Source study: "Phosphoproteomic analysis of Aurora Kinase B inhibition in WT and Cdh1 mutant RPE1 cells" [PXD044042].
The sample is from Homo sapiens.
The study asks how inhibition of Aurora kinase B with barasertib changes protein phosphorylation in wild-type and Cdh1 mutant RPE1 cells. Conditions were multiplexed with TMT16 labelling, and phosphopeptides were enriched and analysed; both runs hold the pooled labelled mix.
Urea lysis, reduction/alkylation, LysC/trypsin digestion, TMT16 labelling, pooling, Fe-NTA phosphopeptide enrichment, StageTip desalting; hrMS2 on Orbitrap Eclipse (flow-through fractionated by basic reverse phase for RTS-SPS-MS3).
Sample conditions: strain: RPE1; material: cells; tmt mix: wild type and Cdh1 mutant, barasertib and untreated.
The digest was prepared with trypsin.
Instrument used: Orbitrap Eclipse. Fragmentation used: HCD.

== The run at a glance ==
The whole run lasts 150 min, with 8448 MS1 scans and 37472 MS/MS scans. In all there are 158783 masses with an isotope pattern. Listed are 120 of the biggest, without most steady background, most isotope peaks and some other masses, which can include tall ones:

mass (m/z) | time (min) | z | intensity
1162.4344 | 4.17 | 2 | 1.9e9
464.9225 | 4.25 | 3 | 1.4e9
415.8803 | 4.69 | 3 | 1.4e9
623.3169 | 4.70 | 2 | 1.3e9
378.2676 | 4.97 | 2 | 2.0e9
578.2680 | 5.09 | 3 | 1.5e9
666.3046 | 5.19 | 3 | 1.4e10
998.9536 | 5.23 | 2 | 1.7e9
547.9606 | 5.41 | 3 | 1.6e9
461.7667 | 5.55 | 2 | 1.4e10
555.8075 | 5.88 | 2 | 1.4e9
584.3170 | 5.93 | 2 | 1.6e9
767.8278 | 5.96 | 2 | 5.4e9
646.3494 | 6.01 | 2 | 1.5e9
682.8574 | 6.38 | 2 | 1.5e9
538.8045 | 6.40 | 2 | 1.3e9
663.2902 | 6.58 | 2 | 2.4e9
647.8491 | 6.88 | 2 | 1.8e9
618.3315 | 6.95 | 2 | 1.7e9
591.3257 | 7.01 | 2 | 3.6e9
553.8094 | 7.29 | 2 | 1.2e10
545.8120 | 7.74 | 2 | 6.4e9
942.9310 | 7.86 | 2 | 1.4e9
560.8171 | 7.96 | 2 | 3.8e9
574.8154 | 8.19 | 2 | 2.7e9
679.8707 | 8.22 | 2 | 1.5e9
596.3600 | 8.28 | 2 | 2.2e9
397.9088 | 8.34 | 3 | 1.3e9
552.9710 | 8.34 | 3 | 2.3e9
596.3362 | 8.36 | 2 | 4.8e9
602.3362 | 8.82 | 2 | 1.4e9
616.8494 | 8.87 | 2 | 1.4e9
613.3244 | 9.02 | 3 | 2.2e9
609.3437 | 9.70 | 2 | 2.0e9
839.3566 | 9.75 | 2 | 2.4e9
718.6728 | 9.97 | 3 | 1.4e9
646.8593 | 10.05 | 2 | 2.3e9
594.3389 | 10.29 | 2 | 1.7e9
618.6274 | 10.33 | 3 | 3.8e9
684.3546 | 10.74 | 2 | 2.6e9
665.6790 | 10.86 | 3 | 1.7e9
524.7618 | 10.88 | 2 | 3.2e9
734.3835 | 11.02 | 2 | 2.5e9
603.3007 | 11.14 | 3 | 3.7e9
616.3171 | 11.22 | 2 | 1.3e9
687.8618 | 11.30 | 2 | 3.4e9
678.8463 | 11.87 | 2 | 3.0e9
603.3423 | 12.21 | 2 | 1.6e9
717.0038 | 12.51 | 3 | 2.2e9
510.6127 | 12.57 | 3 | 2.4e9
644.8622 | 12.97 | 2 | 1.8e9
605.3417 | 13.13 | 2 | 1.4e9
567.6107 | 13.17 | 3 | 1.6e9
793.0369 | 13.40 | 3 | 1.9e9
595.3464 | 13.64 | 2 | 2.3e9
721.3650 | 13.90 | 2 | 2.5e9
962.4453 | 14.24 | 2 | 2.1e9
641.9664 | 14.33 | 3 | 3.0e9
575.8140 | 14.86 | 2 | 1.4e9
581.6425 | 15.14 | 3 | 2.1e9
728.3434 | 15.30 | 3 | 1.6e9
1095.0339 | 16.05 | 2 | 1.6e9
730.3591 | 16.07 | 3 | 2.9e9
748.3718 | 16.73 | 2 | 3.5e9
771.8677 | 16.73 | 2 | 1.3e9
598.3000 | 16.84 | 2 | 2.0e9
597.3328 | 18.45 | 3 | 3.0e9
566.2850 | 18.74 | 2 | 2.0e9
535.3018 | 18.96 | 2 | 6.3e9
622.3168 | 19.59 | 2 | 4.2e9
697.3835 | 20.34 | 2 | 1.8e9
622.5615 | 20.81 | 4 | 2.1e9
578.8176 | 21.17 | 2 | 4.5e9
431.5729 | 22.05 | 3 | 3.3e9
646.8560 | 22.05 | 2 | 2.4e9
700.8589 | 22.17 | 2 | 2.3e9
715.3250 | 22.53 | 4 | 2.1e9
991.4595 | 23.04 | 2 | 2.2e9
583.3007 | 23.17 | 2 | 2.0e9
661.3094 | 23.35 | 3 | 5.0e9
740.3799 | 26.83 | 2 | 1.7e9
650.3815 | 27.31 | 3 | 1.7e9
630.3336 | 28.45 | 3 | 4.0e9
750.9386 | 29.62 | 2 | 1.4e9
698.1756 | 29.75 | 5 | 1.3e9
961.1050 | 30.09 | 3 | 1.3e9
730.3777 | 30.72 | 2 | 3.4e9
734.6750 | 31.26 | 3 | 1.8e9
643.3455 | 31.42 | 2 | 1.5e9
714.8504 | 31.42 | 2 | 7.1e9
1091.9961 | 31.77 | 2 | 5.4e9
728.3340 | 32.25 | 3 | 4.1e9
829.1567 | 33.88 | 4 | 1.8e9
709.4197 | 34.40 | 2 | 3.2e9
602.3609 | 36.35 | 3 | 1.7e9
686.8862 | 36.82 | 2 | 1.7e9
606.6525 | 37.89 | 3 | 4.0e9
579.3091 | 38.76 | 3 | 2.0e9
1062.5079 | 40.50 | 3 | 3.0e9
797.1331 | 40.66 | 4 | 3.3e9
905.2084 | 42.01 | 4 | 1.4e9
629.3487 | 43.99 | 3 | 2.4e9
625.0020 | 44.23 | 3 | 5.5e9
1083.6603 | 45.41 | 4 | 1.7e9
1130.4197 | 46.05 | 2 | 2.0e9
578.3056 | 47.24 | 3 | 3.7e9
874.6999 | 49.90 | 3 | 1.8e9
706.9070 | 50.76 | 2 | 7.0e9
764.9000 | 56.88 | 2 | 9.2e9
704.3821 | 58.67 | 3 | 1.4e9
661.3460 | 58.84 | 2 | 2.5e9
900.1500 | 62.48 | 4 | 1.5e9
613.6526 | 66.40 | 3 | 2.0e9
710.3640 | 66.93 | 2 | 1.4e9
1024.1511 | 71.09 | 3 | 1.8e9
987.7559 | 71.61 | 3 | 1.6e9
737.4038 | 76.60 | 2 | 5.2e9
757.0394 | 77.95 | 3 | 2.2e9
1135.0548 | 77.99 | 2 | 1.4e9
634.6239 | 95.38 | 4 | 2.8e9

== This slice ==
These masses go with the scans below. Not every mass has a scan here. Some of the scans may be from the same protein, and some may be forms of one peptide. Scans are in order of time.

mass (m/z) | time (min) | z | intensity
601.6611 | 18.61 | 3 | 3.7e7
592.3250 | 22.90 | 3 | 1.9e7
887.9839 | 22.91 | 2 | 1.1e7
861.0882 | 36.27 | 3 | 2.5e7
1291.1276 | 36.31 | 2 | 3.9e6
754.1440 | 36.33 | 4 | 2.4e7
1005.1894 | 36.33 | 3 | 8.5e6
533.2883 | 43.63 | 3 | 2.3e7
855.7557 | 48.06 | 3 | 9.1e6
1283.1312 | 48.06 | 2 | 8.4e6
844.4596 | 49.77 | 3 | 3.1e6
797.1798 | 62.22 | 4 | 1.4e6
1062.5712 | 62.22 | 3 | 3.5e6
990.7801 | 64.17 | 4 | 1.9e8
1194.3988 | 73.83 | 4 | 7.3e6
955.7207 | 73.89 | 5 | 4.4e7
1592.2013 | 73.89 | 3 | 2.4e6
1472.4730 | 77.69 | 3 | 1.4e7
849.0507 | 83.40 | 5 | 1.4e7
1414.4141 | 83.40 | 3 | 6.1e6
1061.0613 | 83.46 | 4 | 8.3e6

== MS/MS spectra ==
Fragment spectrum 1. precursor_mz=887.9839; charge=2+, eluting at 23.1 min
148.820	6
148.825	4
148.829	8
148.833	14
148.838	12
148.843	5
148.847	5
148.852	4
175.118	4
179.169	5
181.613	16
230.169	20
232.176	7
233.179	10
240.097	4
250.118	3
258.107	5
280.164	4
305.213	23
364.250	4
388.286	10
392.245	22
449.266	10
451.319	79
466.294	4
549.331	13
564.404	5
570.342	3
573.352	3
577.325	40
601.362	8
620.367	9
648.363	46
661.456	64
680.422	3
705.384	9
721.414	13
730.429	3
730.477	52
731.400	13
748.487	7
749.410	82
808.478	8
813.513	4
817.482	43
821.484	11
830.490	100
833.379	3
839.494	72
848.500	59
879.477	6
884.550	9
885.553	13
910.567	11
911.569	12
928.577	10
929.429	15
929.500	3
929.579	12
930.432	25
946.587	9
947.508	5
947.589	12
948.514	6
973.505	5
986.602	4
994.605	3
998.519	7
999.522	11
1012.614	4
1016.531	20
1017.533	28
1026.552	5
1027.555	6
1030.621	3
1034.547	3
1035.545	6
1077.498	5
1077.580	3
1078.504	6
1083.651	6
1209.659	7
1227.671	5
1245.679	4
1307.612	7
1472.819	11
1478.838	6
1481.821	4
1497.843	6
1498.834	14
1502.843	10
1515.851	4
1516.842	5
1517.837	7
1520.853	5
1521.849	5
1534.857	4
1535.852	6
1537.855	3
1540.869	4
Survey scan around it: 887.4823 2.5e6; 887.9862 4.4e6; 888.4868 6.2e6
Assignments:
  451.319 y(1)
  564.404 y(2)
  661.456 y(3)
  929.500 y(5)
  1026.552 y(6)
  392.245 b(1)
  449.266 b(2)
  577.325 b(3)
  648.363 b(4)
  749.410 b(5)
  947.508 b(7)
  730.477 y(4)-H3PO4
  928.577 y(6)-H3PO4
  731.400 b(5)-H2O
  1016.531 b(8)-H3PO4
  1307.612 b(10)-NH3
  364.250 a(1)
  549.331 a(3)
  620.367 a(4)
  721.414 a(5)
  305.213 cleaved tag
  948.514 b(7) M+1
  1027.555 y(6) M+1
Potential peptides:
1. [+304.2071]-SGQATPTS[+79.9663]PIK[+304.2071]: good

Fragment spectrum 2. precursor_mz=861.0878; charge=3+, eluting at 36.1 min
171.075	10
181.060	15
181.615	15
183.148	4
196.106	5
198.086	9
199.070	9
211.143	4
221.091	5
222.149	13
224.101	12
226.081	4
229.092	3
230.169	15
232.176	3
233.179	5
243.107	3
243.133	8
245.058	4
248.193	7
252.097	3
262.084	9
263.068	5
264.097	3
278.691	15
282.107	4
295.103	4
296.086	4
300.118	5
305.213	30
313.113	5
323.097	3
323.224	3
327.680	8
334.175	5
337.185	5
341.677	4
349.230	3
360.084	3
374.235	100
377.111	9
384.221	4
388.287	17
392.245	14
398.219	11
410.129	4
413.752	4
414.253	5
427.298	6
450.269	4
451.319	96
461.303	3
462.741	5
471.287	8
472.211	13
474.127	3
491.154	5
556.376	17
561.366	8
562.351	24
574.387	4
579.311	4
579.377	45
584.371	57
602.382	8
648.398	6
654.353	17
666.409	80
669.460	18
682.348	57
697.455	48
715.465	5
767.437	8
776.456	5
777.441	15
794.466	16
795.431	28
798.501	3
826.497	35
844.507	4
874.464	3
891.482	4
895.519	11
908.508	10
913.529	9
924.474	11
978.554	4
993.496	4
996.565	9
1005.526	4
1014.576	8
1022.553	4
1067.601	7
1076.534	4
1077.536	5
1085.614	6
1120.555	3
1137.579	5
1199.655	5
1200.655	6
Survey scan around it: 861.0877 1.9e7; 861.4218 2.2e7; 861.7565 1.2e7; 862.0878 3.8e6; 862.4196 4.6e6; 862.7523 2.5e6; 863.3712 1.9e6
Assignments:
  451.319 y(1)
  579.377 y(2)
  666.409 y(3)
  794.466 y(4)
  908.508 y(5)
  1022.553 y(6)
  1137.579 y(7)
  472.211 b(1)
  682.348 b(3)
  795.431 b(4)
  924.474 b(5)
  561.366 y(2)-H2O
  562.351 y(2)-NH3
  648.398 y(3)-H2O
  776.456 y(4)-H2O
  777.441 y(4)-NH3
  891.482 y(5)-NH3
  1005.526 y(6)-NH3
  1120.555 y(7)-NH3
  471.287 b(2)-H3PO4
  584.371 b(3)-H3PO4
  697.455 b(4)-H3PO4
  826.497 b(5)-H3PO4
  913.529 b(6)-H3PO4
  993.496 b(6)-H2O
  1014.576 b(7)-H3PO4
  1085.614 b(8)-H3PO4
  1199.655 b(9)-H3PO4
  654.353 a(3)
  767.437 a(4)
  183.148 PL-CO internal
  211.143 PL internal
  229.092 NN internal
  243.107 NQ internal
  243.133 IE internal
  262.084 NM[+15.9949] internal
  263.068 M[+15.9949]D internal
  377.111 NM[+15.9949]D internal
  491.154 NM[+15.9949]DN internal
  305.213 cleaved tag
  1200.655 b(9)-H3PO4 M+1
Potential peptides:
1. [+304.2071]-S[+79.9663]PLIESTANM[+15.9949]DNNQSQK[+304.2071]: firm

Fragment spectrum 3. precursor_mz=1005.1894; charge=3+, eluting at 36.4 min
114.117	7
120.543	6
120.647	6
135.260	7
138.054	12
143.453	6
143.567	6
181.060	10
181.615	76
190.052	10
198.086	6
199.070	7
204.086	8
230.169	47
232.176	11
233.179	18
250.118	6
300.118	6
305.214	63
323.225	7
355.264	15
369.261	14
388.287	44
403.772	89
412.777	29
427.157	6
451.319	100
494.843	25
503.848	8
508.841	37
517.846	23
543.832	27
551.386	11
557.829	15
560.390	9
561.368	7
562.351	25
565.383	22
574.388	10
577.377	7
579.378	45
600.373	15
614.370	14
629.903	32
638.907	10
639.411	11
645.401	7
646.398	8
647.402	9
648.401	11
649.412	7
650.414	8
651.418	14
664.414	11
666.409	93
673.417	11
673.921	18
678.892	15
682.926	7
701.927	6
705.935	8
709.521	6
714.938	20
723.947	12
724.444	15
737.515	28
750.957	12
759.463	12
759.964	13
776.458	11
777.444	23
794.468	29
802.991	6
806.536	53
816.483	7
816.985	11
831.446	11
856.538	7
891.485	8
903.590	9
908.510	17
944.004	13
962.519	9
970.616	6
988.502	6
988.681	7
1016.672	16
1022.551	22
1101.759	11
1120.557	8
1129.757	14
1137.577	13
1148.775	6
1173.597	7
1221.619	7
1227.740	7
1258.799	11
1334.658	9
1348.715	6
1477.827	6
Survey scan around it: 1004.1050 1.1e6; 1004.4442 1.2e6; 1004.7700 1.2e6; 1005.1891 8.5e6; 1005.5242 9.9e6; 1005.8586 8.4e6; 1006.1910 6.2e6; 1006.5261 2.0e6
Compared with scan 2, this peptide measures about 432.30 Da heavier. The peaks in common include that scan's y(1), y(2), y(3), y(4), y(5), y(6) and y(7). Shifted by that mass: scan 2's b(4) to 1227.740 (b(5) here).
Assignments:
  451.319 y(1)
  579.378 y(2)
  666.409 y(3)
  794.468 y(4)
  908.510 y(5)
  1022.551 y(6)
  1137.577 y(7)
  737.515 b(1)
  369.261 b(1)²⁺
  557.829 b(4)²⁺
  1227.740 b(5)
  614.370 b(5)²⁺
  678.892 b(6)²⁺
  561.368 y(2)-H2O
  562.351 y(2)-NH3
  648.401 y(3)-H2O
  776.458 y(4)-H2O
  777.444 y(4)-NH3
  891.485 y(5)-NH3
  1120.557 y(7)-NH3
  1334.658 y(9)-CH4SO
  806.536 b(2)-H3PO4
  403.772 b(2)-H3PO4²⁺
  903.590 b(3)-H3PO4
  1016.672 b(4)-H3PO4
  508.841 b(4)-H3PO4²⁺
  1129.757 b(5)-H3PO4
  565.383 b(5)-H3PO4²⁺
  1258.799 b(6)-H3PO4
  629.903 b(6)-H3PO4²⁺
  673.417 b(7)-H3PO4²⁺
  723.947 b(8)-H3PO4²⁺
  759.463 b(9)-H3PO4²⁺
  816.483 b(10)-H3PO4²⁺
  709.521 a(1)
  305.214 cleaved tag
  673.921 b(7)-H3PO4²⁺ M+1
  724.444 b(8)-H3PO4²⁺ M+1
  759.964 b(9)-H3PO4²⁺ M+1
  816.985 b(10)-H3PO4²⁺ M+1
Potential peptides:
1. [+304.2071]-K[+304.2071]S[+79.9663]PLIESTANM[+15.9949]DNNQSQK[+304.2071]: firm

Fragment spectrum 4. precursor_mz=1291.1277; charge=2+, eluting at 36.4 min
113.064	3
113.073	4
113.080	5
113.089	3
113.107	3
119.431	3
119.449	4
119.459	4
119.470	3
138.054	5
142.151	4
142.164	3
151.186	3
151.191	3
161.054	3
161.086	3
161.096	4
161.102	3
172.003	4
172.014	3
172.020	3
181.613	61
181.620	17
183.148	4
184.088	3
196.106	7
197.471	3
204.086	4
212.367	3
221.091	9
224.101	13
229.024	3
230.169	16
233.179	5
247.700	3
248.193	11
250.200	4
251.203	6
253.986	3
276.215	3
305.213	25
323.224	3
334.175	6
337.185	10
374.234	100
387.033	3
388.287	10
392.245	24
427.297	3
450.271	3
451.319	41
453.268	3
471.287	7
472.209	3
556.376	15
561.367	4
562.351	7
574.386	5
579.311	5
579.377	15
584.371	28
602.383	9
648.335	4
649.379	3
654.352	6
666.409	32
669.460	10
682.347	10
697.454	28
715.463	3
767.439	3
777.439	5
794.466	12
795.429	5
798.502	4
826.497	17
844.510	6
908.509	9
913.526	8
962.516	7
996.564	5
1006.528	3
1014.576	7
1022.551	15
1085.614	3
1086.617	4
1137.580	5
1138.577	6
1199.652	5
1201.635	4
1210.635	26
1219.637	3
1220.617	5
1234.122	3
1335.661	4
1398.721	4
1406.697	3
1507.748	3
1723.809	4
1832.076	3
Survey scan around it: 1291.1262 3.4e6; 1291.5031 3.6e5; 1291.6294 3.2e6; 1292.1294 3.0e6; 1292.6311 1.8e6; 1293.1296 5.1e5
Same neutral mass as scan 2, at another charge and at about the same time. The peaks in common include that scan's b(4), y(1), y(2), y(3), y(4), y(5), y(6) and y(7).
Assignments:
  451.319 y(1)
  579.377 y(2)
  666.409 y(3)
  794.466 y(4)
  908.509 y(5)
  1022.551 y(6)
  1137.580 y(7)
  472.209 b(1)
  682.347 b(3)
  795.429 b(4)
  561.367 y(2)-H2O
  562.351 y(2)-NH3
  649.379 y(3)-NH3
  777.439 y(4)-NH3
  1220.617 y(8)-CH4SO
  471.287 b(2)-H3PO4
  584.371 b(3)-H3PO4
  697.454 b(4)-H3PO4
  826.497 b(5)-H3PO4
  913.526 b(6)-H3PO4
  1014.576 b(7)-H3PO4
  1085.614 b(8)-H3PO4
  1199.652 b(9)-H3PO4
  654.352 a(3)
  767.439 a(4)
  453.268 PLIE internal
  305.213 cleaved tag
  1086.617 b(8)-H3PO4 M+1
  1138.577 y(7) M+1
Potential peptides:
1. [+304.2071]-S[+79.9663]PLIESTANM[+15.9949]DNNQSQK[+304.2071]: firm

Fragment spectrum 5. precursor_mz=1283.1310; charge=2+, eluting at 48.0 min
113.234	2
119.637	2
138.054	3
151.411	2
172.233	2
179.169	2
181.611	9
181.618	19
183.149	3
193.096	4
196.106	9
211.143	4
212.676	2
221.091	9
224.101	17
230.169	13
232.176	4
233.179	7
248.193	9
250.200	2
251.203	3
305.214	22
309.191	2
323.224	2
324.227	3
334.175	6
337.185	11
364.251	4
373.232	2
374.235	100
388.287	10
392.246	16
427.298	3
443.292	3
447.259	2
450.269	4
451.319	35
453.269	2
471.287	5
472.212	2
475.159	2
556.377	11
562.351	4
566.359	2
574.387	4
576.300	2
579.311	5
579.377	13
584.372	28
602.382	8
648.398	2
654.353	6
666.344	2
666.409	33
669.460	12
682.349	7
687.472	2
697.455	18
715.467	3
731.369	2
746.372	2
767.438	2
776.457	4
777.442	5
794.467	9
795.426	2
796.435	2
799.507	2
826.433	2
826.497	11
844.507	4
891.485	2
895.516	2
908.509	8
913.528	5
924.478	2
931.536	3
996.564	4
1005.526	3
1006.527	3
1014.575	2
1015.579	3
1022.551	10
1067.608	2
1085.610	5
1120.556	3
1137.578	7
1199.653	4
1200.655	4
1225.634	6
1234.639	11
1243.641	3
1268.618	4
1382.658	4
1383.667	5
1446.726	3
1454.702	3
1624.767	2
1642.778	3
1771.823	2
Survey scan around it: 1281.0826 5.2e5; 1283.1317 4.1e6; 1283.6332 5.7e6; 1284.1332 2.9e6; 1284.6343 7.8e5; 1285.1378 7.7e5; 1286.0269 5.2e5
Relative to scan 4, the neutral mass is about 15.99 Da lighter. The peaks in common include that scan's b(4), y(1), y(2), y(3), y(4), y(5), y(6) and y(7).
Assignments:
  451.319 y(1)
  579.377 y(2)
  666.409 y(3)
  794.467 y(4)
  908.509 y(5)
  1022.551 y(6)
  1137.578 y(7)
  1268.618 y(8)
  1382.658 y(9)
  472.212 b(1)
  682.349 b(3)
  795.426 b(4)
  924.478 b(5)
  562.351 y(2)-NH3
  648.398 y(3)-H2O
  776.457 y(4)-H2O
  777.442 y(4)-NH3
  891.485 y(5)-NH3
  1005.526 y(6)-NH3
  1120.556 y(7)-NH3
  471.287 b(2)-H3PO4
  584.372 b(3)-H3PO4
  697.455 b(4)-H3PO4
  826.497 b(5)-H3PO4
  913.528 b(6)-H3PO4
  1014.575 b(7)-H3PO4
  1085.610 b(8)-H3PO4
  1199.653 b(9)-H3PO4
  654.353 a(3)
  767.438 a(4)
  324.227 PLI internal
  453.269 PLIE internal
  475.159 NMDN internal
  305.214 cleaved tag
  1006.527 y(6)-NH3 M+1
  1015.579 b(7)-H3PO4 M+1
  1200.655 b(9)-H3PO4 M+1
  1383.667 y(9) M+1
Potential peptides:
1. [+304.2071]-S[+79.9663]PLIESTANMDNNQSQK[+304.2071]: firm

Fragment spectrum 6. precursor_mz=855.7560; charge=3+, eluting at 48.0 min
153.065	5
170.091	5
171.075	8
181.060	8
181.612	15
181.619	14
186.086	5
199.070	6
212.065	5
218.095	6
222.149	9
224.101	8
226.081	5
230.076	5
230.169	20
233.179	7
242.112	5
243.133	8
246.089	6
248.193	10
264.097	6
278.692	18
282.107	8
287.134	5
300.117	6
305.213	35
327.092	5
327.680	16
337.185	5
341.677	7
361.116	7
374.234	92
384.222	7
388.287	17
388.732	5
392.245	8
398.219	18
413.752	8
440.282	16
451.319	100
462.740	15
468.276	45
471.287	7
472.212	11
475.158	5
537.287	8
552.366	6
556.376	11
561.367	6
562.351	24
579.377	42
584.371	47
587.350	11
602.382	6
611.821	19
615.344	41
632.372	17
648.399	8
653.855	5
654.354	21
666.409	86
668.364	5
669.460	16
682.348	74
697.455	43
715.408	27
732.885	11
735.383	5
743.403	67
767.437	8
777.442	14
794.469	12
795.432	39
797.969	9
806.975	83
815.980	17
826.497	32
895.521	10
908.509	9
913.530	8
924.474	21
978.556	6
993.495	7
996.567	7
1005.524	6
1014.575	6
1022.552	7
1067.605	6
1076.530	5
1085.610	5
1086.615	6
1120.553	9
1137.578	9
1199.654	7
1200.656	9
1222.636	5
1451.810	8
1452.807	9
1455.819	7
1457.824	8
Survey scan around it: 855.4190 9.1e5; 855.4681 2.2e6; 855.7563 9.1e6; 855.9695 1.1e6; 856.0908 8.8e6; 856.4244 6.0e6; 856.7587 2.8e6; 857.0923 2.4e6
Same neutral mass as scan 5, at another charge and at about the same time. Shared peaks include scan 5's b(5), y(1), y(2), y(3), y(4), y(5), y(6) and y(7).
Assignments:
  451.319 y(1)
  579.377 y(2)
  666.409 y(3)
  794.469 y(4)
  908.509 y(5)
  1022.552 y(6)
  1137.578 y(7)
  472.212 b(1)
  682.348 b(3)
  795.432 b(4)
  924.474 b(5)
  561.367 y(2)-H2O
  562.351 y(2)-NH3
  648.399 y(3)-H2O
  777.442 y(4)-NH3
  388.732 y(4)-H2O²⁺
  1005.524 y(6)-NH3
  1120.553 y(7)-NH3
  471.287 b(2)-H3PO4
  584.371 b(3)-H3PO4
  697.455 b(4)-H3PO4
  826.497 b(5)-H3PO4
  913.530 b(6)-H3PO4
  993.495 b(6)-H2O
  1014.575 b(7)-H3PO4
  1085.610 b(8)-H3PO4
  1199.654 b(9)-H3PO4
  654.354 a(3)
  767.437 a(4)
  186.086 AN internal
  218.095 NM-CO internal
  230.076 DN internal
  243.133 IE internal
  246.089 NM internal
  287.134 TAN internal
  361.116 NMD internal
  475.158 NMDN internal
  305.213 cleaved tag
  1086.615 b(8)-H3PO4 M+1
  1200.656 b(9)-H3PO4 M+1
Potential peptides:
1. [+304.2071]-S[+79.9663]PLIESTANMDNNQSQK[+304.2071]: firm

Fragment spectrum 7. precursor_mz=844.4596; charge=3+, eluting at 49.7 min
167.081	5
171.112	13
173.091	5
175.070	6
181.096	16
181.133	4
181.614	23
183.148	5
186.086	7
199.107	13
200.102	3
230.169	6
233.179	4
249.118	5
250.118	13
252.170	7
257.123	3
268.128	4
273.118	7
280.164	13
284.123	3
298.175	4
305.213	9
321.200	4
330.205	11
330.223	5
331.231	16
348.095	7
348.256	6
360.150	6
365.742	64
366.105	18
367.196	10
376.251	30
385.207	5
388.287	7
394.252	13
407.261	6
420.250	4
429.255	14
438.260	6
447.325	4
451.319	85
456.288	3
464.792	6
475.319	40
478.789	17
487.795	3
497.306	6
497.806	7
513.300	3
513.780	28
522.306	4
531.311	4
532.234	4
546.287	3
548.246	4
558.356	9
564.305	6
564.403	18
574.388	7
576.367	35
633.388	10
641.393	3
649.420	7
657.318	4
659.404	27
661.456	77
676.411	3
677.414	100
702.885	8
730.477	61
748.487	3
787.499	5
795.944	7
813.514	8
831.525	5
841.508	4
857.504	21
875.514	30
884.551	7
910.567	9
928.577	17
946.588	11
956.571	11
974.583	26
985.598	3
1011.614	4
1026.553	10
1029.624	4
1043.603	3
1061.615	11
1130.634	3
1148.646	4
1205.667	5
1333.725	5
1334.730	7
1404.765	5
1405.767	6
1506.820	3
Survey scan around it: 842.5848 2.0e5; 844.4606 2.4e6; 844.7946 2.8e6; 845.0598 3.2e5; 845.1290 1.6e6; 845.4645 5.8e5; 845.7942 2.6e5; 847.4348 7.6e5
Relative to scan 1, this peptide measures about 756.40 Da heavier. The peaks in common include that scan's y(1), y(2), y(3) and y(6). Moved by the same mass: that scan's b(1) to 1148.646 (b(9) here), b(2) to 1205.667 (b(10) here), b(3) to 1333.725 (b(11) here), b(4) to 1404.765 (b(12) here).
Assignments:
  451.319 y(1)
  564.403 y(2)
  661.456 y(3)
  331.231 y(3)²⁺
  1026.553 y(6)
  513.780 y(6)²⁺
  564.305 y(7)²⁺
  376.251 b(1)
  475.319 b(2)
  576.367 b(3)
  677.414 b(4)
  875.514 b(6)
  974.583 b(7)
  1061.615 b(8)
  1148.646 b(9)
  1205.667 b(10)
  1333.725 b(11)
  1404.765 b(12)
  730.477 y(4)-H3PO4
  365.742 y(4)-H3PO4²⁺
  831.525 y(5)-H3PO4
  928.577 y(6)-H3PO4
  464.792 y(6)-H3PO4²⁺
  1029.624 y(7)-H3PO4
  558.356 b(3)-H2O
  659.404 b(4)-H2O
  857.504 b(6)-H2O
  956.571 b(7)-H2O
  1043.603 b(8)-H2O
  1130.634 b(9)-H2O
  348.256 a(1)
  447.325 a(2)
  649.420 a(4)
  946.588 a(7)
  171.112 TP-CO internal
  173.091 AT internal
  175.070 SS internal
  181.096 TP-H2O internal
  186.086 GQ internal
  199.107 TP internal
  200.102 QA internal
  257.123 GQA internal
  273.118 SGQ internal
  280.164 PTV-H2O internal
  298.175 PTV internal
  348.095 PTS[+79.9663]-H2O internal
  360.150 SSGQ internal
  366.105 PTS[+79.9663] internal
  385.207 PTVS internal
  305.213 cleaved tag
  1334.730 b(11) M+1
  1405.767 b(12) M+1
Potential peptides:
1. [+304.2071]-AVTTPTVSSGQATPTS[+79.9663]PIK[+304.2071]: good
2. [+304.2071]-AVTTPTVSSGQATPT[+79.9663]SPIK[+304.2071]: speculative

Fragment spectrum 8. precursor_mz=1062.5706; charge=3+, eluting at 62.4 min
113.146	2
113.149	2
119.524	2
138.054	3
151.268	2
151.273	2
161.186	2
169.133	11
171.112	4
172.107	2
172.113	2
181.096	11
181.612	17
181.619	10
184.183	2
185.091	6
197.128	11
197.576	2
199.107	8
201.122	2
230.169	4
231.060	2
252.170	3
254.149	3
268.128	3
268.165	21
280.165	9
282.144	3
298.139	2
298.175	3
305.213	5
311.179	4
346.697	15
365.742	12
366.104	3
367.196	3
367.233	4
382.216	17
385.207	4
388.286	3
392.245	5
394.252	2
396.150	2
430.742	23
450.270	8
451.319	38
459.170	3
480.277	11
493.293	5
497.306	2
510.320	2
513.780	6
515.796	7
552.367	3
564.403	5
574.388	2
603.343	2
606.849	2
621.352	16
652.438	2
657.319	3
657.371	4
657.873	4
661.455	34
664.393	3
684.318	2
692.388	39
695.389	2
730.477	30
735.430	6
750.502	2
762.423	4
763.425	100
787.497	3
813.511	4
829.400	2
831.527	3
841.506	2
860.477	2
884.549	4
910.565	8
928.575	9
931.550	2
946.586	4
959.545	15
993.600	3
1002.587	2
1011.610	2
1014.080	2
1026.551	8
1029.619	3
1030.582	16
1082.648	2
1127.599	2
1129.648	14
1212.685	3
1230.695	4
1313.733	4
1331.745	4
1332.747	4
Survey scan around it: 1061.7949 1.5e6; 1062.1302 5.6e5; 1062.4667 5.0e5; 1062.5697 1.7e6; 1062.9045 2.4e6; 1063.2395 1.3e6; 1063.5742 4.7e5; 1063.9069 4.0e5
Relative to scan 7, the neutral mass is about 654.33 Da heavier. Recurring here: scan 7's y(1), y(2), y(3), y(6) and y(6)²⁺. Shifted by that mass: that scan's b(1) to 1030.582 (b(8) here), b(2) to 1129.648 (b(9) here), b(3) to 1230.695 (b(10) here), b(4) to 1331.745 (b(11) here).
Assignments:
  451.319 y(1)
  564.403 y(2)
  661.455 y(3)
  1026.551 y(6)
  513.780 y(6)²⁺
  1127.599 y(7)
  392.245 b(1)
  493.293 b(2)
  621.352 b(3)
  692.388 b(4)
  763.425 b(5)
  860.477 b(6)
  959.545 b(7)
  1030.582 b(8)
  1129.648 b(9)
  1230.695 b(10)
  1331.745 b(11)
  730.477 y(4)-H3PO4
  365.742 y(4)-H3PO4²⁺
  831.527 y(5)-H3PO4
  928.575 y(6)-H3PO4
  1029.619 y(7)-H3PO4
  603.343 b(3)-H2O
  1212.685 b(10)-H2O
  1313.733 b(11)-H2O
  664.393 a(4)
  735.430 a(5)
  931.550 a(7)
  1002.587 a(8)
  169.133 PV-CO internal
  171.112 VA internal
  181.096 TP-H2O internal
  197.128 PV internal
  199.107 TP internal
  201.122 VT internal
  268.165 APV internal
  280.165 PTV-H2O internal
  298.175 PTV internal
  366.104 PTS[+79.9663] internal
  367.233 PVAV internal
  385.207 PTVS internal
  305.213 cleaved tag
  1332.747 b(11) M+1
Potential peptides:
1. [+304.2071]-STQAAPVAVTTPTVSSGQATPTS[+79.9663]PIK[+304.2071]: firm

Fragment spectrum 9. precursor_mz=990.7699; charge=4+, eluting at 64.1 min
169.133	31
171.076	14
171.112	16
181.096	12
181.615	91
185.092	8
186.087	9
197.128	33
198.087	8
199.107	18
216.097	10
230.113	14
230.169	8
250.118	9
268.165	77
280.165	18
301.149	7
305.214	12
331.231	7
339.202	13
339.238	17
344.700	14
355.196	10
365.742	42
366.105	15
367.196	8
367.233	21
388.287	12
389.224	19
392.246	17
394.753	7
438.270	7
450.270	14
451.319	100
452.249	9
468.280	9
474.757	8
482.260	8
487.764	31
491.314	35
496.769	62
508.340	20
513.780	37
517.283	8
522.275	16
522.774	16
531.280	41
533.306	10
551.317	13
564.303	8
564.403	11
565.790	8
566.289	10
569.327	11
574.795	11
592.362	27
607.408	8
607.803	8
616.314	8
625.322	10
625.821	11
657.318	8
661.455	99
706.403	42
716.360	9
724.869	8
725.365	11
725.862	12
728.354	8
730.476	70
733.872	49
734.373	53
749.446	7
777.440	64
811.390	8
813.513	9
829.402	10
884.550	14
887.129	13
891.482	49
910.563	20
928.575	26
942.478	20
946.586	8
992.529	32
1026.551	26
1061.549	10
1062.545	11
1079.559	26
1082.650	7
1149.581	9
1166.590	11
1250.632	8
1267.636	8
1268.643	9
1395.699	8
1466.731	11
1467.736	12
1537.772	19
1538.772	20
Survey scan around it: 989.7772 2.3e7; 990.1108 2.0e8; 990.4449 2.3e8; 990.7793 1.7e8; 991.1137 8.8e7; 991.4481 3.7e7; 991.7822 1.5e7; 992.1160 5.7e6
Relative to scan 8, this peptide measures about 774.36 Da heavier. Recurring here: that scan's b(1), y(1), y(2), y(3), y(6) and y(6)²⁺. Shifted by that mass: scan 8's b(2) to 1267.636 (b(10) here), b(3) to 1395.699 (b(11) here), b(4) to 1466.731 (b(12) here), b(5) to 1537.772 (b(13) here).
Assignments:
  451.319 y(1)
  564.403 y(2)
  661.455 y(3)
  331.231 y(3)²⁺
  1026.551 y(6)
  513.780 y(6)²⁺
  564.303 y(7)²⁺
  392.246 b(1)
  491.314 b(2)
  592.362 b(3)
  706.403 b(4)
  777.440 b(5)
  891.482 b(6)
  992.529 b(7)
  1079.559 b(8)
  1166.590 b(9)
  1267.636 b(10)
  1395.699 b(11)
  1466.731 b(12)
  1537.772 b(13)
  730.476 y(4)-H3PO4
  365.742 y(4)-H3PO4²⁺
  928.575 y(6)-H3PO4
  1061.549 b(8)-H2O
  749.446 a(5)
  169.133 PV-CO internal
  171.112 VA internal
  181.096 TP-H2O internal
  186.087 NA internal
  197.128 PV internal
  198.087 TN-H2O internal
  199.107 TP internal
  216.097 TN internal
  230.113 TQ internal
  268.165 APV internal
  301.149 TQA internal
  339.202 AAPV internal
  366.105 PTS[+79.9663] internal
  367.233 PVAV internal
  468.280 PVAVT internal
  569.327 PVAVTT internal
  305.214 cleaved tag
  1062.545 b(8)-H2O M+1
  1268.643 b(10) M+1
  1467.736 b(12) M+1
  1538.772 b(13) M+1
Potential peptides:
1. [+304.2071]-SVTNANTSSTQAAPVAVTTPTVSSGQATPTS[+79.9663]PIK[+304.2071]: firm

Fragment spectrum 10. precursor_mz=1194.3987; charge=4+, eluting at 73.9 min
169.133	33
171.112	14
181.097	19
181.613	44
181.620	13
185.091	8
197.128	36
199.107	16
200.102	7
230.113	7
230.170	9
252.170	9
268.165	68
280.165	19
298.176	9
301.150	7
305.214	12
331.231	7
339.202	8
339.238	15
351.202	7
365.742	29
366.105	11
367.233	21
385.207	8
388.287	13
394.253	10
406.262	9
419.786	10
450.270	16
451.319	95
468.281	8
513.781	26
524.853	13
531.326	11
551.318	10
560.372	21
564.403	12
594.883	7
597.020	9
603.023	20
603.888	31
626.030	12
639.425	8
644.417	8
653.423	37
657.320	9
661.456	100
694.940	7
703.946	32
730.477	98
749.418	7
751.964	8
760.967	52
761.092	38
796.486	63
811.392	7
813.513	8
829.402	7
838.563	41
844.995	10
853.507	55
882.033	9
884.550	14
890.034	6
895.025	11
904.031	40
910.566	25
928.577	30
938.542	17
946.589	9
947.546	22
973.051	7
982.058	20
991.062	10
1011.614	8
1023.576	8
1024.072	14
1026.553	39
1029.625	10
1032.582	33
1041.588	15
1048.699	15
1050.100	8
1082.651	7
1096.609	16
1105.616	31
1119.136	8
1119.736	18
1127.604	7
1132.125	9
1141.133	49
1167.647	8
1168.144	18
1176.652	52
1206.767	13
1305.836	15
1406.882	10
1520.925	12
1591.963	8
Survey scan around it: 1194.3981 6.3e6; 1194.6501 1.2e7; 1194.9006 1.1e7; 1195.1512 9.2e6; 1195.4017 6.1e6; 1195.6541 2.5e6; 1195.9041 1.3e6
Compared with scan 9, the neutral mass is about 814.52 Da heavier. Recurring here: scan 9's y(1), y(2), y(3), y(3)²⁺, y(6) and y(6)²⁺. Moved by the same mass: scan 9's b(1) to 1206.767 (b(6) here), b(2) to 1305.836 (b(7) here), b(3) to 1406.882 (b(8) here), b(4) to 1520.925 (b(9) here), b(5) to 1591.963 (b(10) here).
Assignments:
  451.319 y(1)
  564.403 y(2)
  661.456 y(3)
  331.231 y(3)²⁺
  1026.553 y(6)
  513.781 y(6)²⁺
  1127.604 y(7)
  406.262 b(1)
  838.563 b(2)
  419.786 b(2)²⁺
  1048.699 b(4)
  524.853 b(4)²⁺
  1119.736 b(5)
  560.372 b(5)²⁺
  1206.767 b(6)
  603.888 b(6)²⁺
  1305.836 b(7)
  653.423 b(7)²⁺
  1406.882 b(8)
  703.946 b(8)²⁺
  1520.925 b(9)
  760.967 b(9)²⁺
  1591.963 b(10)
  796.486 b(10)²⁺
  853.507 b(11)²⁺
  904.031 b(12)²⁺
  947.546 b(13)²⁺
  991.062 b(14)²⁺
  1041.588 b(15)²⁺
  1105.616 b(16)²⁺
  1141.133 b(17)²⁺
  1176.652 b(18)²⁺
  730.477 y(4)-H3PO4
  365.742 y(4)-H3PO4²⁺
  928.577 y(6)-H3PO4
  1029.625 y(7)-H3PO4
  594.883 b(6)-H2O²⁺
  644.417 b(7)-H2O²⁺
  694.940 b(8)-H2O²⁺
  751.964 b(9)-H2O²⁺
  844.995 b(11)-NH3²⁺
  895.025 b(12)-H2O²⁺
  938.542 b(13)-H2O²⁺
  982.058 b(14)-H2O²⁺
  1032.582 b(15)-H2O²⁺
  1096.609 b(16)-H2O²⁺
  1132.125 b(17)-H2O²⁺
  1167.647 b(18)-H2O²⁺
  1168.144 b(18)-NH3²⁺
  169.133 PV-CO internal
  171.112 VA internal
  181.097 TP-H2O internal
  197.128 PV internal
  199.107 TP internal
  200.102 QA internal
  230.113 TQ internal
  268.165 APV internal
  280.165 PTV-H2O internal
  298.176 PTV internal
  301.150 TQA internal
  339.202 AAPV internal
  366.105 PTS[+79.9663] internal
  367.233 PVAV internal
  385.207 PTVS internal
  468.281 PLASV internal
  305.214 cleaved tag
Potential peptides:
1. [+304.2071]-TK[+304.2071]PLASVTNANTSSTQAAPVAVTTPTVSSGQATPTS[+79.9663]PIK[+304.2071]: firm

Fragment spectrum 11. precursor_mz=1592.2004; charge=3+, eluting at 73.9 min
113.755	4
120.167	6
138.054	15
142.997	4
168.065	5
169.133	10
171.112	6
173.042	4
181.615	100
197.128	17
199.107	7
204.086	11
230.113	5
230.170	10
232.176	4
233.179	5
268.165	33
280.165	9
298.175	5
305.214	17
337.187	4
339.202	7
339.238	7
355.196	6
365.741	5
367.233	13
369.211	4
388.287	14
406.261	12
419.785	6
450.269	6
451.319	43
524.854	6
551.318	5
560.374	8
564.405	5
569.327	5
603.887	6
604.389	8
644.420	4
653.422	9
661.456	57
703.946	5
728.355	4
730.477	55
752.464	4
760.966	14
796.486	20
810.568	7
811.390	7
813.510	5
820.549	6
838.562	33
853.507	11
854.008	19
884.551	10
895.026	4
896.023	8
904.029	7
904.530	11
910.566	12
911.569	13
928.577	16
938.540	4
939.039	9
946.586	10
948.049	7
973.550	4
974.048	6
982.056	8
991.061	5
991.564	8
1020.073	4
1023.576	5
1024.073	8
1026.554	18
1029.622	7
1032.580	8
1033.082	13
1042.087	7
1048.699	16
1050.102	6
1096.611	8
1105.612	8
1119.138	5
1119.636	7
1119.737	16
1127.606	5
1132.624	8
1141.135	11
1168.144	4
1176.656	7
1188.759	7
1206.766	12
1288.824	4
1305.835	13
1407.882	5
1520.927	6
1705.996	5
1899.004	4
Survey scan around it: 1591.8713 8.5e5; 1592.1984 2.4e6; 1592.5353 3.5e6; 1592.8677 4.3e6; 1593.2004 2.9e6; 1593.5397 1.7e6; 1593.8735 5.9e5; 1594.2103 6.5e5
Same neutral mass as scan 10, in a different charge state and at about the same time. Shared peaks include that scan's b(16)²⁺, b(17)²⁺, b(18)²⁺, y(1), y(2), y(3), y(6) and y(7).
Assignments:
  451.319 y(1)
  564.405 y(2)
  661.456 y(3)
  1026.554 y(6)
  1127.606 y(7)
  406.261 b(1)
  838.562 b(2)
  419.785 b(2)²⁺
  1048.699 b(4)
  524.854 b(4)²⁺
  1119.737 b(5)
  560.374 b(5)²⁺
  1206.766 b(6)
  603.887 b(6)²⁺
  1305.835 b(7)
  653.422 b(7)²⁺
  703.946 b(8)²⁺
  1520.927 b(9)
  760.966 b(9)²⁺
  796.486 b(10)²⁺
  1705.996 b(11)
  853.507 b(11)²⁺
  904.029 b(12)²⁺
  991.061 b(14)²⁺
  1105.612 b(16)²⁺
  1141.135 b(17)²⁺
  1176.656 b(18)²⁺
  730.477 y(4)-H3PO4
  365.741 y(4)-H3PO4²⁺
  928.577 y(6)-H3PO4
  1029.622 y(7)-H3PO4
  820.549 b(2)-H2O
  1188.759 b(6)-H2O
  895.026 b(12)-H2O²⁺
  938.540 b(13)-H2O²⁺
  939.039 b(13)-NH3²⁺
  982.056 b(14)-H2O²⁺
  1032.580 b(15)-H2O²⁺
  1033.082 b(15)-NH3²⁺
  1096.611 b(16)-H2O²⁺
  1132.624 b(17)-NH3²⁺
  1168.144 b(18)-NH3²⁺
  810.568 a(2)
  169.133 PV-CO internal
  171.112 VA internal
  197.128 PV internal
  199.107 TP internal
  230.113 TQ internal
  268.165 APV internal
  280.165 PTV-H2O internal
  298.175 PTV internal
  339.202 AAPV internal
  367.233 PVAV internal
  369.211 PLAS internal
  569.327 PLASVT internal
  305.214 cleaved tag
  604.389 b(6)²⁺ M+1
  854.008 b(11)²⁺ M+1
  904.530 b(12)²⁺ M+1
  991.564 b(14)²⁺ M+1
Potential peptides:
1. [+304.2071]-TK[+304.2071]PLASVTNANTSSTQAAPVAVTTPTVSSGQATPTS[+79.9663]PIK[+304.2071]: firm

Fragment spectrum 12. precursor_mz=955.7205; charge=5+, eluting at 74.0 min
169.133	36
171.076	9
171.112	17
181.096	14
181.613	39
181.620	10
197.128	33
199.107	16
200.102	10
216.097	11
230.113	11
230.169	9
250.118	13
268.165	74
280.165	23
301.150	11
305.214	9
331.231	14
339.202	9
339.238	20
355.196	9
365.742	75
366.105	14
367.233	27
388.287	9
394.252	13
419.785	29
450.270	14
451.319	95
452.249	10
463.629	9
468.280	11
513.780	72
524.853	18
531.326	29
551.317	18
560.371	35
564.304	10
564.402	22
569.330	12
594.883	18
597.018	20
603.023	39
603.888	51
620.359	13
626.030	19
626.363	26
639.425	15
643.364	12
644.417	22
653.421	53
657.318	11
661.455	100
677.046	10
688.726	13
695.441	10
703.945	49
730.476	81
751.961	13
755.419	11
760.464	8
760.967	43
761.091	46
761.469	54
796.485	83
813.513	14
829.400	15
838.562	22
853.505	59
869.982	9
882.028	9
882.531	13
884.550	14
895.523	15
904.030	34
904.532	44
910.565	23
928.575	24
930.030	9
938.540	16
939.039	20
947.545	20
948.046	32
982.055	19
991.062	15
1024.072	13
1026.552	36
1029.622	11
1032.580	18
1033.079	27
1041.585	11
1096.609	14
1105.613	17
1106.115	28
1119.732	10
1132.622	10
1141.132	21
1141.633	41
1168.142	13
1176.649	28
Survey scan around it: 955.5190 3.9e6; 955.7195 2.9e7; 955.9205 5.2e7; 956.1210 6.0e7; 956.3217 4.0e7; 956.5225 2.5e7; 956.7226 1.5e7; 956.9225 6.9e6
The same neutral mass as scan 10, at another charge and at about the same time. The peaks in common include scan 10's b(17)²⁺, b(18)²⁺, y(1), y(2), y(3), y(3)²⁺, y(6) and y(6)²⁺.
Assignments:
  451.319 y(1)
  564.402 y(2)
  661.455 y(3)
  331.231 y(3)²⁺
  1026.552 y(6)
  513.780 y(6)²⁺
  564.304 y(7)²⁺
  838.562 b(2)
  419.785 b(2)²⁺
  524.853 b(4)²⁺
  1119.732 b(5)
  560.371 b(5)²⁺
  603.888 b(6)²⁺
  653.421 b(7)²⁺
  703.945 b(8)²⁺
  760.967 b(9)²⁺
  796.485 b(10)²⁺
  853.505 b(11)²⁺
  904.030 b(12)²⁺
  947.545 b(13)²⁺
  991.062 b(14)²⁺
  1041.585 b(15)²⁺
  1105.613 b(16)²⁺
  1141.132 b(17)²⁺
  1176.649 b(18)²⁺
  730.476 y(4)-H3PO4
  365.742 y(4)-H3PO4²⁺
  928.575 y(6)-H3PO4
  1029.622 y(7)-H3PO4
  594.883 b(6)-H2O²⁺
  644.417 b(7)-H2O²⁺
  751.961 b(9)-H2O²⁺
  895.523 b(12)-NH3²⁺
  938.540 b(13)-H2O²⁺
  939.039 b(13)-NH3²⁺
  982.055 b(14)-H2O²⁺
  1032.580 b(15)-H2O²⁺
  1033.079 b(15)-NH3²⁺
  1096.609 b(16)-H2O²⁺
  1132.622 b(17)-NH3²⁺
  1168.142 b(18)-NH3²⁺
  169.133 PV-CO internal
  171.112 VA internal
  181.096 TP-H2O internal
  197.128 PV internal
  199.107 TP internal
  200.102 QA internal
  216.097 TN internal
  230.113 TQ internal
  268.165 APV internal
  301.150 TQA internal
  339.202 AAPV internal
  366.105 PTS[+79.9663] internal
  367.233 PVAV internal
  468.280 PLASV internal
  569.330 PLASVT internal
  305.214 cleaved tag
  761.469 b(9)²⁺ M+1
  904.532 b(12)²⁺ M+1
  948.046 b(13)²⁺ M+1
  1106.115 b(16)²⁺ M+1
  1141.633 b(17)²⁺ M+1
Potential peptides:
1. [+304.2071]-TK[+304.2071]PLASVTNANTSSTQAAPVAVTTPTVSSGQATPTS[+79.9663]PIK[+304.2071]: firm

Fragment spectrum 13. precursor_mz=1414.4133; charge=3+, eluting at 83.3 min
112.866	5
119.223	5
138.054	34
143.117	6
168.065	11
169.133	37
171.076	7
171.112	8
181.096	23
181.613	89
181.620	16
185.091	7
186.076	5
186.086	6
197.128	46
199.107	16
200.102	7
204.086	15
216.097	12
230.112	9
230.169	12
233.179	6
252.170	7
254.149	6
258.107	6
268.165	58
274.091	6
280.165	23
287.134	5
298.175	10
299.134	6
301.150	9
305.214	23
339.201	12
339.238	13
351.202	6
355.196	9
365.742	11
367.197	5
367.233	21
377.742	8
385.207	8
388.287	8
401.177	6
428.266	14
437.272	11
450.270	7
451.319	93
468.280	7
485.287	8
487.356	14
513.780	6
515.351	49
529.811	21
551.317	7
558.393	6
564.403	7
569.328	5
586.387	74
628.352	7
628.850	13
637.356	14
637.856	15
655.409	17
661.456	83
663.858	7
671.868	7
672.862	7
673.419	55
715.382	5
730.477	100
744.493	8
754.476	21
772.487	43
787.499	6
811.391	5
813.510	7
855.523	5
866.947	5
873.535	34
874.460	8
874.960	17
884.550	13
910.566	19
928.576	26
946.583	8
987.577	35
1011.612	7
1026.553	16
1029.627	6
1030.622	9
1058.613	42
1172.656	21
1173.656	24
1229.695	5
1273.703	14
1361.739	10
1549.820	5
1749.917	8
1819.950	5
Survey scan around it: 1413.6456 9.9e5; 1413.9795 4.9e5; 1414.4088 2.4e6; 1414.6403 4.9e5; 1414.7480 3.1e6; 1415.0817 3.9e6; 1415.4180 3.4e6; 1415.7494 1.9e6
Compared with scan 9, the neutral mass is about 281.17 Da heavier. Recurring here: that scan's y(1), y(2), y(3), y(6) and y(6)²⁺. Moved by the same mass: that scan's b(1) to 673.419 (b(4) here), b(2) to 772.487 (b(5) here), b(3) to 873.535 (b(6) here), b(4) to 987.577 (b(7) here), b(5) to 1058.613 (b(8) here).
Assignments:
  451.319 y(1)
  564.403 y(2)
  661.456 y(3)
  1026.553 y(6)
  513.780 y(6)²⁺
  663.858 y(9)²⁺
  515.351 b(2)
  586.387 b(3)
  673.419 b(4)
  772.487 b(5)
  873.535 b(6)
  987.577 b(7)
  1058.613 b(8)
  1172.656 b(9)
  1273.703 b(10)
  730.477 y(4)-H3PO4
  365.742 y(4)-H3PO4²⁺
  928.576 y(6)-H3PO4
  1029.627 y(7)-H3PO4
  655.409 b(4)-H2O
  754.476 b(5)-H2O
  855.523 b(6)-H2O
  487.356 a(2)
  558.393 a(3)
  744.493 a(5)
  1030.622 a(8)
  143.117 VA-CO internal
  169.133 PV-CO internal
  171.112 VA internal
  181.096 TP-H2O internal
  186.086 NA internal
  197.128 PV internal
  199.107 TP internal
  200.102 QA internal
  216.097 TN internal
  230.112 TQ internal
  268.165 APV internal
  280.165 PTV-H2O internal
  287.134 TNA internal
  298.175 PTV internal
  301.150 TQA internal
  339.201 AAPV internal
  367.233 PVAV internal
  385.207 PTVS internal
  401.177 TNAN internal
  468.280 PVAVT internal
  569.328 PVAVTT internal
  305.214 cleaved tag
  1173.656 b(9) M+1
Potential peptides:
1. [+304.2071]-PLASVTNANTSSTQAAPVAVTTPTVSSGQATPTS[+79.9663]PIK[+304.2071]: good

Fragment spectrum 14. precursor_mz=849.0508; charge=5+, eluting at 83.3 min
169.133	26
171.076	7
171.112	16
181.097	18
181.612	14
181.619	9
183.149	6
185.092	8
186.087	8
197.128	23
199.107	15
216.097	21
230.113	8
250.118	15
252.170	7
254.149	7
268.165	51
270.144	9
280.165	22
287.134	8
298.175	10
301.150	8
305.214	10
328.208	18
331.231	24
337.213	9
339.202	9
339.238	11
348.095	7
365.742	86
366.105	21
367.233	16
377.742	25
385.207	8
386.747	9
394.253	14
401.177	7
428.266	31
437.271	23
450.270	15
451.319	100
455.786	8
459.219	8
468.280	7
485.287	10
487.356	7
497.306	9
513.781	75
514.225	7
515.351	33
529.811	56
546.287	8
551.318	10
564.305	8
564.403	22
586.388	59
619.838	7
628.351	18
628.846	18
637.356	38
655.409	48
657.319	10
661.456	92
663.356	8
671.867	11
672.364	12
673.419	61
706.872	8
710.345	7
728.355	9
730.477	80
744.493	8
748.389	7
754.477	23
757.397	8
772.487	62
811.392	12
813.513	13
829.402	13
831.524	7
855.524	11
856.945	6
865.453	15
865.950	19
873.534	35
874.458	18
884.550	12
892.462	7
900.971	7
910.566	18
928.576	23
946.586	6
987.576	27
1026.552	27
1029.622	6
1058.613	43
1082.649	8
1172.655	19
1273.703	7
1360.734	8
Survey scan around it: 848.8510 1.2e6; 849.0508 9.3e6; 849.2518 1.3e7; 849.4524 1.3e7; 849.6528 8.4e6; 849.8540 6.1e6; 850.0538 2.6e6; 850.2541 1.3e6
Same neutral mass as scan 13, in a different charge state and at about the same time. The peaks in common include scan 13's b(8), b(9), b(10), y(1), y(2), y(3), y(6) and y(6)²⁺.
Assignments:
  451.319 y(1)
  564.403 y(2)
  661.456 y(3)
  331.231 y(3)²⁺
  1026.552 y(6)
  513.781 y(6)²⁺
  564.305 y(7)²⁺
  515.351 b(2)
  586.388 b(3)
  673.419 b(4)
  772.487 b(5)
  873.534 b(6)
  987.576 b(7)
  1058.613 b(8)
  1172.655 b(9)
  1273.703 b(10)
  1360.734 b(11)
  730.477 y(4)-H3PO4
  365.742 y(4)-H3PO4²⁺
  831.524 y(5)-H3PO4
  928.576 y(6)-H3PO4
  1029.622 y(7)-H3PO4
  655.409 b(4)-H2O
  754.477 b(5)-H2O
  855.524 b(6)-H2O
  487.356 a(2)
  744.493 a(5)
  169.133 PV-CO internal
  171.112 VA internal
  181.097 TP-H2O internal
  186.087 NA internal
  197.128 PV internal
  199.107 TP internal
  216.097 TN internal
  230.113 TQ internal
  268.165 APV internal
  270.144 ATP internal
  280.165 PTV-H2O internal
  287.134 TNA internal
  298.175 PTV internal
  301.150 TQA internal
  339.202 AAPV internal
  348.095 PTS[+79.9663]-H2O internal
  366.105 PTS[+79.9663] internal
  367.233 PVAV internal
  385.207 PTVS internal
  401.177 TNAN internal
  468.280 PVAVT internal
  305.214 cleaved tag
Potential peptides:
1. [+304.2071]-PLASVTNANTSSTQAAPVAVTTPTVSSGQATPTS[+79.9663]PIK[+304.2071]: good

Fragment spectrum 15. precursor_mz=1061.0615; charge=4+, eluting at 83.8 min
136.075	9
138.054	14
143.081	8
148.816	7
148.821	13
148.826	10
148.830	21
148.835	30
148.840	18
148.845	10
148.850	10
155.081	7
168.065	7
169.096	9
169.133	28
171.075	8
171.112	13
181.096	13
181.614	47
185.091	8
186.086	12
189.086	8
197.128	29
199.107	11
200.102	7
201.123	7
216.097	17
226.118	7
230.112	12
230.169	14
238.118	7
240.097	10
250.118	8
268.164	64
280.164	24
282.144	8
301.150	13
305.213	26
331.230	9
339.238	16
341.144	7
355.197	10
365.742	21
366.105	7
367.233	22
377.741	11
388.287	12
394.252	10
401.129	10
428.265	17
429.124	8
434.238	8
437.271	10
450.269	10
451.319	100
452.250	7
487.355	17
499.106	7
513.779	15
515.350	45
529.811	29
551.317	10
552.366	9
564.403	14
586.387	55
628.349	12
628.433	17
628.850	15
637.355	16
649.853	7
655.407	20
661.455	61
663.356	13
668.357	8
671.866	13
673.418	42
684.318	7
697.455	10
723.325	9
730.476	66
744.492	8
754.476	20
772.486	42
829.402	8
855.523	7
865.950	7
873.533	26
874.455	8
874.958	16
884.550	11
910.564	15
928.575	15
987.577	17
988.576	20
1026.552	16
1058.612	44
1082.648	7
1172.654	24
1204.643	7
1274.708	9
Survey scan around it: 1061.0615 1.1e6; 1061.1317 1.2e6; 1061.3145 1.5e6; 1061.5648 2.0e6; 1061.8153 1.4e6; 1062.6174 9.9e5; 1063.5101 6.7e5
Same neutral mass as scan 14, at another charge and at about the same time. Shared peaks include scan 14's b(8), b(9), y(1), y(2), y(3), y(3)²⁺, y(6) and y(6)²⁺.
Assignments:
  451.319 y(1)
  564.403 y(2)
  661.455 y(3)
  331.230 y(3)²⁺
  1026.552 y(6)
  513.779 y(6)²⁺
  515.350 b(2)
  586.387 b(3)
  673.418 b(4)
  772.486 b(5)
  873.533 b(6)
  987.577 b(7)
  1058.612 b(8)
  1172.654 b(9)
  730.476 y(4)-H3PO4
  365.742 y(4)-H3PO4²⁺
  928.575 y(6)-H3PO4
  655.407 b(4)-H2O
  754.476 b(5)-H2O
  855.523 b(6)-H2O
  487.355 a(2)
  744.492 a(5)
  268.164 APV internal
  301.150 TQA internal
  366.105 PTS[+79.9663] internal
  367.233 PVAV internal
  305.213 cleaved tag
  988.576 b(7) M+1
Potential peptides:
1. [+304.2071]-PLASVTNANTSSTQAAPVAVTTPTVSSGQATPTS[+79.9663]PIK[+304.2071]: good

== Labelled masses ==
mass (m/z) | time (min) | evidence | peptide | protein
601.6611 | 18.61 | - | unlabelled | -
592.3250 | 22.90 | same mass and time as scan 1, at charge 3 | [+304.2071]-SGQATPTS[+79.9663]PIK[+304.2071] | PPP1R12A
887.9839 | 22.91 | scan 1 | [+304.2071]-SGQATPTS[+79.9663]PIK[+304.2071] | PPP1R12A
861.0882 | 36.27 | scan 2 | [+304.2071]-S[+79.9663]PLIESTANM[+15.9949]DNNQSQK[+304.2071] | PPP1R12A
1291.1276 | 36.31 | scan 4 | [+304.2071]-S[+79.9663]PLIESTANM[+15.9949]DNNQSQK[+304.2071] | PPP1R12A
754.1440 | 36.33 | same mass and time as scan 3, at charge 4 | [+304.2071]-K[+304.2071]S[+79.9663]PLIESTANM[+15.9949]DNNQSQK[+304.2071] | PPP1R12A
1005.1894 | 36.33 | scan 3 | [+304.2071]-K[+304.2071]S[+79.9663]PLIESTANM[+15.9949]DNNQSQK[+304.2071] | PPP1R12A
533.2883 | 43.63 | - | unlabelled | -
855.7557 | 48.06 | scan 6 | [+304.2071]-S[+79.9663]PLIESTANMDNNQSQK[+304.2071] | PPP1R12A
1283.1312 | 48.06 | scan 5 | [+304.2071]-S[+79.9663]PLIESTANMDNNQSQK[+304.2071] | PPP1R12A
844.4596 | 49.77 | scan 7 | [+304.2071]-AVTTPTVSSGQATPTS[+79.9663]PIK[+304.2071] (site uncertain) | PPP1R12A
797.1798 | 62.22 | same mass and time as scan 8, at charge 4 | [+304.2071]-STQAAPVAVTTPTVSSGQATPTS[+79.9663]PIK[+304.2071] | PPP1R12A
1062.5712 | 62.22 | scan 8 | [+304.2071]-STQAAPVAVTTPTVSSGQATPTS[+79.9663]PIK[+304.2071] | PPP1R12A
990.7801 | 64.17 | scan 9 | [+304.2071]-SVTNANTSSTQAAPVAVTTPTVSSGQATPTS[+79.9663]PIK[+304.2071] | PPP1R12A
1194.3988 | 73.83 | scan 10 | [+304.2071]-TK[+304.2071]PLASVTNANTSSTQAAPVAVTTPTVSSGQATPTS[+79.9663]PIK[+304.2071] | PPP1R12A
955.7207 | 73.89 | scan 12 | [+304.2071]-TK[+304.2071]PLASVTNANTSSTQAAPVAVTTPTVSSGQATPTS[+79.9663]PIK[+304.2071] | PPP1R12A
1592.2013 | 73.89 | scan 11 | [+304.2071]-TK[+304.2071]PLASVTNANTSSTQAAPVAVTTPTVSSGQATPTS[+79.9663]PIK[+304.2071] | PPP1R12A
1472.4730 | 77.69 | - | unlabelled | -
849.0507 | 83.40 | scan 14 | [+304.2071]-PLASVTNANTSSTQAAPVAVTTPTVSSGQATPTS[+79.9663]PIK[+304.2071] | PPP1R12A
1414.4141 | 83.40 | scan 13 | [+304.2071]-PLASVTNANTSSTQAAPVAVTTPTVSSGQATPTS[+79.9663]PIK[+304.2071] | PPP1R12A
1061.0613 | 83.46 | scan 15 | [+304.2071]-PLASVTNANTSSTQAAPVAVTTPTVSSGQATPTS[+79.9663]PIK[+304.2071] | PPP1R12A

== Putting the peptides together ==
- Scans 1, 2, 3, 4, 5, 6, 7, 8, 9, 10, 11, 12, 13, 14 and 15: 8 peptides of Protein phosphatase 1 regulatory subunit 12A (PPP1R12A, O14974). These scans cover residues 298-315 and 374-412 of its 1030 residues.